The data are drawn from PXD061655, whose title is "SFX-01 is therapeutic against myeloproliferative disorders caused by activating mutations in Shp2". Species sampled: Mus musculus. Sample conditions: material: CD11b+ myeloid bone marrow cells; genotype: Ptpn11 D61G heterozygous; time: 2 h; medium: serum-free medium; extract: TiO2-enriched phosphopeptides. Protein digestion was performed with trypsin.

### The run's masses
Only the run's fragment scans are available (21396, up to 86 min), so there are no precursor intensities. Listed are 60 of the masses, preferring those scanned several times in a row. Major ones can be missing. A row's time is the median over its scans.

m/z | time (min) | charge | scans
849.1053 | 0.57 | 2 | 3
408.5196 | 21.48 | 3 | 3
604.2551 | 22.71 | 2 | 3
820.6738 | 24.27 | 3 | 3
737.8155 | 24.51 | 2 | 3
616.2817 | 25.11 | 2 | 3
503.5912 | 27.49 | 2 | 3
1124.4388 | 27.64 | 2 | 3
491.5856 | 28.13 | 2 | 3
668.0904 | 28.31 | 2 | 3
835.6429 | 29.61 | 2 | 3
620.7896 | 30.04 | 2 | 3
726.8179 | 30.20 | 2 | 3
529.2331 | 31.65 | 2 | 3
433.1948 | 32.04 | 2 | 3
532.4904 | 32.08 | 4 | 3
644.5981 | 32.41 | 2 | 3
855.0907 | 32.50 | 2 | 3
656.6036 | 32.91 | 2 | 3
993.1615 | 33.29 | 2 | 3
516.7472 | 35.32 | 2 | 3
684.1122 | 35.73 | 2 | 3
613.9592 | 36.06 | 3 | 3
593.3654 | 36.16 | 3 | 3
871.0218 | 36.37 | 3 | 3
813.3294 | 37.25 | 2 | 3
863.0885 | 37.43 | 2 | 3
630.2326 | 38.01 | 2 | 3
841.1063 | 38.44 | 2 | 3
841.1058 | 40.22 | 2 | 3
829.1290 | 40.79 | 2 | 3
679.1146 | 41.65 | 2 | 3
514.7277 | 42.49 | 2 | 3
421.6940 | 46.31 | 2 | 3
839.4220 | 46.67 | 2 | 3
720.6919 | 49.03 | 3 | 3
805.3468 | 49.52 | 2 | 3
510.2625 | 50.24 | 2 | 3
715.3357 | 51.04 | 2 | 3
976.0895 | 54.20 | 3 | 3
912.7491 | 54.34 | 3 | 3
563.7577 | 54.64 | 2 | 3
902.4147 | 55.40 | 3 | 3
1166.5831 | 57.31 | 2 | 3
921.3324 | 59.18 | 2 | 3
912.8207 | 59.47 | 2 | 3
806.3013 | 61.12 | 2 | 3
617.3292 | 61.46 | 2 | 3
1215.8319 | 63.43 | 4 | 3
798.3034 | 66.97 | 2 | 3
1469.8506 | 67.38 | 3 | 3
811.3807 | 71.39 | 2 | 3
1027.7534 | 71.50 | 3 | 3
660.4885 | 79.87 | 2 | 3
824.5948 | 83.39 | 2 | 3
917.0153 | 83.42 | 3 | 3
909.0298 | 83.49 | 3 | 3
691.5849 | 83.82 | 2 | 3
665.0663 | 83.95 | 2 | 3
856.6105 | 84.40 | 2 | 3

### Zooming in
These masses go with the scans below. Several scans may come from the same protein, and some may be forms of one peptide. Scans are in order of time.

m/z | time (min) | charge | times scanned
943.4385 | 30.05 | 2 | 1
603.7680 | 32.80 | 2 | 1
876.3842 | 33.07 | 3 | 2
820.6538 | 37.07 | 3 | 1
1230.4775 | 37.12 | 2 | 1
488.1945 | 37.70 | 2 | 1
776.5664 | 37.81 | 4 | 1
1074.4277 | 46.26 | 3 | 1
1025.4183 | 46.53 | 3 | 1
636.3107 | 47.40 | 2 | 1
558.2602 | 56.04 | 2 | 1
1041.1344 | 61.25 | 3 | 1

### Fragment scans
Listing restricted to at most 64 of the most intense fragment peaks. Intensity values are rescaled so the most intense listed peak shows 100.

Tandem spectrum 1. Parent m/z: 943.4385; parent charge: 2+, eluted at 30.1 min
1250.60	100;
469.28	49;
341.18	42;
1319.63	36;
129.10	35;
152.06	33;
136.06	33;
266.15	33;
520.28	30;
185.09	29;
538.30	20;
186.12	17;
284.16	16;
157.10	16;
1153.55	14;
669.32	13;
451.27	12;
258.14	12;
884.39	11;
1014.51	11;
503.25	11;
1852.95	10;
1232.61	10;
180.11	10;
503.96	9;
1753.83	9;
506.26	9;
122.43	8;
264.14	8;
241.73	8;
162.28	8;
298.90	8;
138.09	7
Identified fragments: 506.26 y5; 669.32 y6; 1153.55 y12; 1250.60 y13; 185.09 b2; 284.16 b3; 341.18 b4; 469.28 b5; 129.10 y1-H2O; 258.14 y2-NH3; 1319.63 y14-H3PO4; 266.15 b3-H2O; 451.27 b5-H2O; 538.30 b6-H3PO4; 884.39 b9-NH3; 157.10 a2; 186.12 int. GK
Proposed peptide: SPVGKS[Phospho]PPATGSAYGSSQK
Confidence: 90%

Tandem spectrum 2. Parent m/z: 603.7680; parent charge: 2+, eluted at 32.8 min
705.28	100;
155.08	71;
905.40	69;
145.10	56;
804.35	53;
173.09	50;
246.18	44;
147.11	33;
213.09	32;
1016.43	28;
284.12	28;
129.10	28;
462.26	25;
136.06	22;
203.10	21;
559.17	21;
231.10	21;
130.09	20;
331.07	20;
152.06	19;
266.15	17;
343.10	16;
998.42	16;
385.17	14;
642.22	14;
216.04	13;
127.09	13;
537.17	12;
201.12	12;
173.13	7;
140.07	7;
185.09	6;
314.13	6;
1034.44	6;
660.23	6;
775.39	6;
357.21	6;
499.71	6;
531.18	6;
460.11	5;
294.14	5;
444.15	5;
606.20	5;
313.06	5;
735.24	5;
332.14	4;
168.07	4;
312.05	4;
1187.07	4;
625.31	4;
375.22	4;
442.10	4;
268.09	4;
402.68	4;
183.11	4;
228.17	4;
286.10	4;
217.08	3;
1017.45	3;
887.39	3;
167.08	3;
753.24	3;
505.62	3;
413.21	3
Identified fragments: 147.11 y1; 246.18 y2; 375.22 y3; 462.26 y4; 705.28 y5; 804.35 y6; 402.68 y6^2; 905.40 y7; 1034.44 y8; 173.09 b2; 129.10 y1-H2O; 130.09 y1-NH3; 228.17 y2-H2O; 357.21 y3-H2O; 887.39 y7-H2O; 1016.43 y8-H2O; 155.08 b2-H2O; 284.12 b3-H2O; 385.17 b4-H2O; 145.10 a2; 173.13 int. TV-CO; 183.11 int. TV-H2O; 201.12 int. TV; 203.10 int. TE-CO; 213.09 int. TE-H2O; 217.08 int. SE; 231.10 int. TE; 313.06 int. Y[Phospho]S-H2O; 314.13 int. TET-H2O; 331.07 int. Y[Phospho]S; 332.14 int. TET; 343.10 int. VY[Phospho]; 442.10 int. Y[Phospho]SE-H2O; 444.15 int. TVY[Phospho]; 460.11 int. Y[Phospho]SE; 531.18 int. TVY[Phospho]S; 216.04 Imm-Y(ph)
Proposed peptide: ATETVY[Phospho]SEVK
Confidence: 99%

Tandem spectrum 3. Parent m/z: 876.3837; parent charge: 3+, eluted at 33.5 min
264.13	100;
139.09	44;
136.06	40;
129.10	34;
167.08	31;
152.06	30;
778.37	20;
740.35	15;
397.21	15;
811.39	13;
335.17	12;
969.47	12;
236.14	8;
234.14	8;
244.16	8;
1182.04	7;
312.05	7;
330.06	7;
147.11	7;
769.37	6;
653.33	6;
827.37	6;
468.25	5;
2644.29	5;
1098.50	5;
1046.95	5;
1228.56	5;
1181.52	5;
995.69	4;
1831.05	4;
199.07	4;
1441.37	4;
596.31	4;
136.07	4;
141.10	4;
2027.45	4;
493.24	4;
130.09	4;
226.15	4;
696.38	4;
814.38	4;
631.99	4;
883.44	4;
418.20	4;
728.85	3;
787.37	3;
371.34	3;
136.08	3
Identified fragments: 147.11 y1; 234.14 y2; 397.21 y3; 468.25 y4; 596.31 y6; 653.33 y7; 740.35 y8; 811.39 y9; 969.47 y11; 1098.50 y12; 1181.52 y25^2; 129.10 y1-H2O; 130.09 y1-NH3; 167.08 b2-H3PO4; 264.13 b3-H3PO4; 335.17 b4-H3PO4; 493.24 b6-H3PO4; 814.38 b9-H3PO4; 136.08 Imm-Y
Proposed peptide: S[Phospho]PPATGSAYGSSQKEESAASGGAAYSK picked at isotope +1
Confidence: 98%

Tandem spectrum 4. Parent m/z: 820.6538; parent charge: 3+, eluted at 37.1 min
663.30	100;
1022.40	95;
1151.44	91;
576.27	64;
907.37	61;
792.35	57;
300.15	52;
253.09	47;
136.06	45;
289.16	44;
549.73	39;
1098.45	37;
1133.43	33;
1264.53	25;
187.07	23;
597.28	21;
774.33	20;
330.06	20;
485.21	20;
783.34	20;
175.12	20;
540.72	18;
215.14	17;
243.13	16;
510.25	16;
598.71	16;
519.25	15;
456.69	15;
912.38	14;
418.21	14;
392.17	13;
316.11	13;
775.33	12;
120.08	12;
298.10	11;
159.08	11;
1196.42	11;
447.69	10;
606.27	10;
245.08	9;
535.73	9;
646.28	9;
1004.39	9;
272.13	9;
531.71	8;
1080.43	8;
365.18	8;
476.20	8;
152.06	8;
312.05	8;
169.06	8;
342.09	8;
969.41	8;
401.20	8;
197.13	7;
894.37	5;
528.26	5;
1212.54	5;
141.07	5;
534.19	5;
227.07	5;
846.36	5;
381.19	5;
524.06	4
Identified fragments: 175.12 y1; 289.16 y2; 418.21 y3; 519.25 y4; 576.27 y5; 663.30 y6; 792.35 y7; 907.37 y8; 1022.40 y9; 1151.44 y10; 1264.53 y11; 253.09 b2; 381.19 b3; 528.26 b4; 534.19 b9^2; 1196.42 b10; 598.71 b10^2; 272.13 y2-NH3; 646.28 y6-NH3; 774.33 y7-H2O; 775.33 y7-NH3; 1004.39 y9-H2O; 1133.43 y10-H2O; 510.25 b4-H2O; 597.28 b5-H3PO4; 783.34 b7-H3PO4; 392.17 b7-H3PO4^2; 912.38 b8-H3PO4; 456.69 b8-H3PO4^2; 969.41 b9-H3PO4; 485.21 b9-H3PO4^2; 1098.45 b10-H3PO4; 549.73 b10-H3PO4^2; 606.27 b11-H3PO4^2; 141.07 int. GT-H2O; 159.08 int. GT; 169.06 int. GE-H2O; 187.07 int. GE; 215.14 int. EI-CO; 227.07 int. ED-H2O; 243.13 int. EI; 245.08 int. ED; 298.10 int. GEE-H2O; 300.15 int. GEI; 316.11 int. GEE; 120.08 Imm-F
Proposed peptide: HDKFS[Phospho]GEEGEIEDDESGTENR
Confidence: 99%

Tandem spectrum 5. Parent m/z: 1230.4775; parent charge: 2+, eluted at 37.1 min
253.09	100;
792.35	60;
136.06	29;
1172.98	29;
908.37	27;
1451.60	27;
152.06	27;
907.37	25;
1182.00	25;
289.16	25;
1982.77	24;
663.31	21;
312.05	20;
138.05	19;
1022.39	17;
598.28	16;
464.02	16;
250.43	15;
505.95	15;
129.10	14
The same neutral mass as scan 4, in a different charge state and at about the same time. The peaks in common include scan 4's b2, y2, y6, y7, y8 and y9.
Identified fragments: 289.16 y2; 663.31 y6; 792.35 y7; 907.37 y8; 1022.39 y9; 253.09 b2; 908.37 y8+i
Proposed peptide: HDKFS[Phospho]GEEGEIEDDESGTENR
Confidence: 90%

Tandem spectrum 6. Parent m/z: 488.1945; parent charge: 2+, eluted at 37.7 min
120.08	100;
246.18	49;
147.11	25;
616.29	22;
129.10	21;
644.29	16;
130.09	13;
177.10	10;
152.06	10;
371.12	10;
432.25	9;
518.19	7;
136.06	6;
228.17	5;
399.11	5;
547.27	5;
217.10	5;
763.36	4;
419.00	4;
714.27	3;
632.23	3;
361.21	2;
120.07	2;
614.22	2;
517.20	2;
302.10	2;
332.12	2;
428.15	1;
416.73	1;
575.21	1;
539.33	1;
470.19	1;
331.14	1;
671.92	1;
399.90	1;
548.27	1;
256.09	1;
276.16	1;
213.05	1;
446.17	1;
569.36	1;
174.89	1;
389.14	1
Identified fragments: 147.11 y1; 246.18 y2; 361.21 y3; 432.25 y4; 547.27 y5; 714.27 y6; 129.10 y1-H2O; 130.09 y1-NH3; 228.17 y2-H2O; 616.29 y6-H3PO4; 763.36 y7-H3PO4; 446.17 b5-H3PO4; 517.20 b6-H3PO4; 632.23 b7-H3PO4; 302.10 int. DAD; 120.08 Imm-F
Proposed peptide: GGFS[Phospho]DADVK
Confidence: 99%

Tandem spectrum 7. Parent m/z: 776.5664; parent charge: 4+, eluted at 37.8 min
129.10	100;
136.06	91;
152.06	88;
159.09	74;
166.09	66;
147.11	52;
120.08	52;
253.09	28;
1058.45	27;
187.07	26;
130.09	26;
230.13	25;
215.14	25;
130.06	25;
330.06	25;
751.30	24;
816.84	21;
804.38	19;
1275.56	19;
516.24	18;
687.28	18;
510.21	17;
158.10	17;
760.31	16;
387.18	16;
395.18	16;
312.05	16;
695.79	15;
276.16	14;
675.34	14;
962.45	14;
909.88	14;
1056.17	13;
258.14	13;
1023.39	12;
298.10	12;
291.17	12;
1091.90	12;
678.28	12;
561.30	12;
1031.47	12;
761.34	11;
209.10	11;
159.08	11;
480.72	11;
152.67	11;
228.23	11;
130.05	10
Identified fragments: 147.11 y1; 276.16 y2; 561.30 y4; 675.34 y5; 804.38 y6; 962.45 y8; 1023.39 y17^2; 395.18 b3; 510.21 b4; 1058.45 b9; 687.28 b12^2; 129.10 y1-H2O; 130.09 y1-NH3; 258.14 y2-H2O; 387.18 y3-H2O; 1031.47 y9-H3PO4; 516.24 y9-H3PO4^2; 1275.56 y11-H3PO4; 695.79 y12-H3PO4^2; 760.31 y13-H3PO4^2; 816.84 y14-H3PO4^2; 909.88 y16-H3PO4^2; 678.28 b12-H2O^2; 230.13 a2; 159.08 int. GT; 187.07 int. GE; 209.10 int. AH; 253.09 int. HD; 120.08 Imm-F; 159.09 Imm-W
Proposed peptide: WAHDKFSGEEGEIEDDES[Phospho]GTENREEK
Confidence: 95%

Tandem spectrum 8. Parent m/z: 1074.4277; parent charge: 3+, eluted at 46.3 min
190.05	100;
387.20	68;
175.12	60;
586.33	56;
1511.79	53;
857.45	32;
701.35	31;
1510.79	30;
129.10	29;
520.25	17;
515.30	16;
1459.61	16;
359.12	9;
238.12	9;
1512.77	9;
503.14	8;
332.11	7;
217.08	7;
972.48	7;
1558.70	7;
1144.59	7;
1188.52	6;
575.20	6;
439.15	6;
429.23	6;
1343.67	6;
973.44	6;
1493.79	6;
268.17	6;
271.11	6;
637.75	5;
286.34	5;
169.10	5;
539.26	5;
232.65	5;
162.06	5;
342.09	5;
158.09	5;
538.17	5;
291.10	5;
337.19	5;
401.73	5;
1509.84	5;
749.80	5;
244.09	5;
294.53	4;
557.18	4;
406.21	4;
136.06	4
Identified fragments: 175.12 y1; 387.20 y3; 515.30 y4; 586.33 y5; 701.35 y6; 857.45 y8; 429.23 y8^2; 972.48 y9; 190.05 b1; 291.10 b2; 158.09 y1-NH3; 1459.61 y14-H3PO4; 1558.70 y15-H3PO4; 503.14 b4-H2O; 162.06 a1; 217.08 int. TD; 244.09 int. DQ; 332.11 int. TDD; 359.12 int. DDQ
Proposed peptide: [Acetyl]-M[Oxidation]TDDQDC[Carbamidomethyl]AAELEKVDSSS[Phospho]EDGVDAKPDR
Confidence: 35%
Other possibilities: [Acetyl]-M[Oxidation]TDDQDC[Carbamidomethyl]AAELEKVDS[Phospho]SSEDGVDAKPDR, 30%; [Acetyl]-M[Oxidation]TDDQDC[Carbamidomethyl]AAELEKVDSS[Phospho]SEDGVDAKPDR, 25%

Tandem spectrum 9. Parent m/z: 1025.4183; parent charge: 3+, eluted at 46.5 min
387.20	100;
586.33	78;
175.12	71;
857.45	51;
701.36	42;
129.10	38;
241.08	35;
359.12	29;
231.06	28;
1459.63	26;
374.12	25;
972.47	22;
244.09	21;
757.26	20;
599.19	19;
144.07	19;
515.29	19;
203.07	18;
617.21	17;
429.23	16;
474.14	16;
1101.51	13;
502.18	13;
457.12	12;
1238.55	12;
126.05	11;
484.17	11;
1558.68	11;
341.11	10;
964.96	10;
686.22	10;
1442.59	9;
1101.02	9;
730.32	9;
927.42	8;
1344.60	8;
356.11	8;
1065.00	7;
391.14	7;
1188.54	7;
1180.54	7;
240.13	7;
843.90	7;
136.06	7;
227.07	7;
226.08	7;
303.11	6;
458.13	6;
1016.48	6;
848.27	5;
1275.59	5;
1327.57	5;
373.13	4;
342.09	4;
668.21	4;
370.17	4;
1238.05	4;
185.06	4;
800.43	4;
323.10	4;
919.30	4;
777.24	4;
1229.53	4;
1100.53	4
Identified fragments: 175.12 y1; 387.20 y3; 515.29 y4; 586.33 y5; 701.36 y6; 800.43 y7; 857.45 y8; 429.23 y8^2; 972.47 y9; 1101.51 y10; 1188.54 y11; 1275.59 y12; 1442.59 y13; 1229.53 y22^2; 144.07 b1; 374.12 b3; 502.18 b4; 617.21 b5; 777.24 b6; 848.27 b7; 919.30 b8; 370.17 y3-NH3; 1344.60 y13-H3PO4; 1459.63 y14-H3PO4; 730.32 y14-H3PO4^2; 1558.68 y15-H3PO4; 843.90 y16-H3PO4^2; 964.96 y18-H3PO4^2; 1065.00 y20-H3PO4^2; 1100.53 y21-H3PO4^2; 1180.54 y22-H3PO4^2; 1238.05 y23-H3PO4^2; 241.08 b2-H2O; 356.11 b3-H2O; 484.17 b4-H2O; 599.19 b5-H2O; 203.07 int. DD-CO; 231.06 int. DD; 244.09 int. DQ; 303.11 int. C[Carbamidomethyl]AA; 359.12 int. DDQ; 474.14 int. DDQD; 1238.55 y23-H3PO4^2+i
Proposed peptide: [Acetyl]-TDDQDC[Carbamidomethyl]AAELEKVDS[Phospho]SSEDGVDAKPDR
Confidence: 85%
Other possibilities: [Acetyl]-TDDQDC[Carbamidomethyl]AAELEKVDSS[Phospho]SEDGVDAKPDR, 10%

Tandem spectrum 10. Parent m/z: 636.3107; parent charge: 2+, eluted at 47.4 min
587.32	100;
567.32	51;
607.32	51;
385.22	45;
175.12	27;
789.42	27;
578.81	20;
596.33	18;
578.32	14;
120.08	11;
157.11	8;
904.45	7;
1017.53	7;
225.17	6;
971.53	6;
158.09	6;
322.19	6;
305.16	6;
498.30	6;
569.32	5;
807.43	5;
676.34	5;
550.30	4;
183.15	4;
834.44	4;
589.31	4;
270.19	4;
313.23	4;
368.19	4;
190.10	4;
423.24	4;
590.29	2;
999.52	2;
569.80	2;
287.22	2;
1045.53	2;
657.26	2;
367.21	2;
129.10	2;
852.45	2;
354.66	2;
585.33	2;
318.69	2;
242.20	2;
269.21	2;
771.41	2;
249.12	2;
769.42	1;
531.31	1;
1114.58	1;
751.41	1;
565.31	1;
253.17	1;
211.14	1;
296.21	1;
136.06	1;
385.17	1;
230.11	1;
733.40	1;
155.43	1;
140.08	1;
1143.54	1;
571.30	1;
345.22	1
Identified fragments: 175.12 y1; 322.19 y2; 423.24 y3; 607.32 y5; 270.19 b2; 385.22 b3; 498.30 b4; 157.11 y1-H2O; 158.09 y1-NH3; 305.16 y2-NH3; 589.31 y5-H2O; 590.29 y5-NH3; 676.34 y6-H3PO4; 789.42 y7-H3PO4; 904.45 y8-H3PO4; 1017.53 y9-H3PO4; 253.17 b2-NH3; 367.21 b3-H2O; 368.19 b3-NH3; 567.32 b5-H3PO4; 751.41 b7-H3PO4; 852.45 b8-H3PO4; 999.52 b9-H3PO4; 242.20 a2; 587.32 precursor-H3PO4^2; 249.12 int. TF; 120.08 Imm-F
Proposed peptide: RIDIS[Phospho]PSTFR
Confidence: 99%

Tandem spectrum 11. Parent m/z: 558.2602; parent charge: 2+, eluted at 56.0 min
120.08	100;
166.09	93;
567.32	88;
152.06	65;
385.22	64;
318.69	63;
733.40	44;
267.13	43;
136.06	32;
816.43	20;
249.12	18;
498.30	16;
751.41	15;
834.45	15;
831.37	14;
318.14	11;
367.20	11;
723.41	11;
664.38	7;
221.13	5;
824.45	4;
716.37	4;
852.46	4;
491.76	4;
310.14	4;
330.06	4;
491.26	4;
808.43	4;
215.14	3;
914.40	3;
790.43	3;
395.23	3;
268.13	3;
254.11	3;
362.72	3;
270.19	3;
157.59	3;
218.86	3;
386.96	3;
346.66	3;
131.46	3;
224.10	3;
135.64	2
Against scan 10, the neutral mass is about 156.10 Da lighter. The peaks in common include scan 10's b2, b3 and b4. Moved by the same mass: that scan's y2 to 166.09 (y1 here), y3 to 267.13 (y2 here).
Identified fragments: 166.09 y1; 267.13 y2; 270.19 b2; 385.22 b3; 498.30 b4; 249.12 y2-H2O; 367.20 b3-H2O; 567.32 b5-H3PO4; 664.38 b6-H3PO4; 751.41 b7-H3PO4; 831.37 b7-H2O; 852.46 b8-H3PO4; 120.08 Imm-F
Proposed peptide: RIDIS[Phospho]PSTF
Confidence: 99%

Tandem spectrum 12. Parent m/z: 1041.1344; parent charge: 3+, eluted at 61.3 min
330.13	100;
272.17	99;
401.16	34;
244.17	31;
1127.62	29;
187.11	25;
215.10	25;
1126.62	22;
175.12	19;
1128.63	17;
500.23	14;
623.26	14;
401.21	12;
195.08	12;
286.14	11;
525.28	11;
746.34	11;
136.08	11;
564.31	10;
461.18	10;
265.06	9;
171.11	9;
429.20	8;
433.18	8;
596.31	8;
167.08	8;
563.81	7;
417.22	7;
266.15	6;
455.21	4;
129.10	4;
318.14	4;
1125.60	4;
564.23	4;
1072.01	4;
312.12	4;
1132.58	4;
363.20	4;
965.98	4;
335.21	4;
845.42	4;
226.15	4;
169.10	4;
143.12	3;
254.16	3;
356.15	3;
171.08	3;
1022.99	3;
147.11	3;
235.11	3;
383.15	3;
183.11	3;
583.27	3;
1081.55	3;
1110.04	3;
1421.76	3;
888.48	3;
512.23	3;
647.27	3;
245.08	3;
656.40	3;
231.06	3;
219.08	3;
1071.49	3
Identified fragments: 175.12 y1; 272.17 y2; 623.26 y5; 215.10 b2; 330.13 b3; 429.20 b4; 500.23 b5; 254.16 y2-H2O; 525.28 y5-H3PO4; 596.31 y6-H3PO4; 312.12 b3-H2O; 746.34 b7-H2O; 1022.99 b18-NH3^2; 187.11 a2; 401.21 a4; 143.12 int. VA-CO; 169.10 int. AP; 171.11 int. VA; 231.06 int. DD; 235.11 int. AY; 265.06 int. S[Phospho]P; 286.14 int. DVA; 136.08 Imm-Y
Proposed peptide: VDDVAYTVLNFNSQQPNRPTS[Phospho]APSS[Phospho]PR picked at isotope +1
Confidence: 35%
Other possibilities: VDDVAYTVLNFNS[Phospho]QQPNRPTSAPSS[Phospho]PR picked at isotope +1, 20%; VDDVAYTVLNFNSQQPNRPT[Phospho]SAPSS[Phospho]PR picked at isotope +1, 15%; VDDVAYT[Phospho]VLNFNSQQPNRPTSAPSS[Phospho]PR picked at isotope +1, 10%; something else, 20%

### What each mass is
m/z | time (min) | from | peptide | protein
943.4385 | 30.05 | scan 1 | SPVGKS[Phospho]PPATGSAYGSSQK | Thrap3
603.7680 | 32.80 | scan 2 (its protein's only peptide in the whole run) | ATETVY[Phospho]SEVK | Ceacam1 (or a close relative) (rests on one peptide)
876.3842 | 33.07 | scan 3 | S[Phospho]PPATGSAYGSSQKEESAASGGAAYSK picked at isotope +1 | Thrap3
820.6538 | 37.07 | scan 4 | HDKFS[Phospho]GEEGEIEDDESGTENR | Thrap3
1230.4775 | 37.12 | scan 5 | HDKFS[Phospho]GEEGEIEDDESGTENR | Thrap3
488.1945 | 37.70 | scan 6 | GGFS[Phospho]DADVK | Thrap3
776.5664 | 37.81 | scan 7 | WAHDKFSGEEGEIEDDES[Phospho]GTENREEK | Thrap3
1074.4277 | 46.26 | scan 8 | [Acetyl]-M[Oxidation]TDDQDC[Carbamidomethyl]AAELEKVDSSS[Phospho]EDGVDAKPDR (site uncertain) | Casp7
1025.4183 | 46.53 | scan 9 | [Acetyl]-TDDQDC[Carbamidomethyl]AAELEKVDS[Phospho]SSEDGVDAKPDR (site uncertain) | Casp7
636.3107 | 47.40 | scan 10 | RIDIS[Phospho]PSTFR | Thrap3
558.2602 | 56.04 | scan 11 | RIDIS[Phospho]PSTF | Thrap3
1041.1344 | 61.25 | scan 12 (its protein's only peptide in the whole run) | VDDVAYTVLNFNSQQPNRPTS[Phospho]APSS[Phospho]PR picked at isotope +1 (site uncertain) | Ceacam1 (or a close relative) (rests on one peptide)

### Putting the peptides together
- Scans 1, 3, 4, 5, 6, 7, 10 and 11: 7 peptides of Thyroid hormone receptor-associated protein 3 (Thrap3, Q569Z6). These scans cover residues 315-346, 376-384, 675-684 and 918-943 of its 951 residues.
- Scans 2 and 12: 2 peptides of Cell adhesion molecule CEACAM1 (Ceacam1, P31809). These scans cover residues 483-519 of its 521 residues. Each could also come from a close relative.
- Scans 8 and 9: 2 peptides of Caspase-7 (Casp7, P97864). These scans cover residues 1-28 of its 303 residues.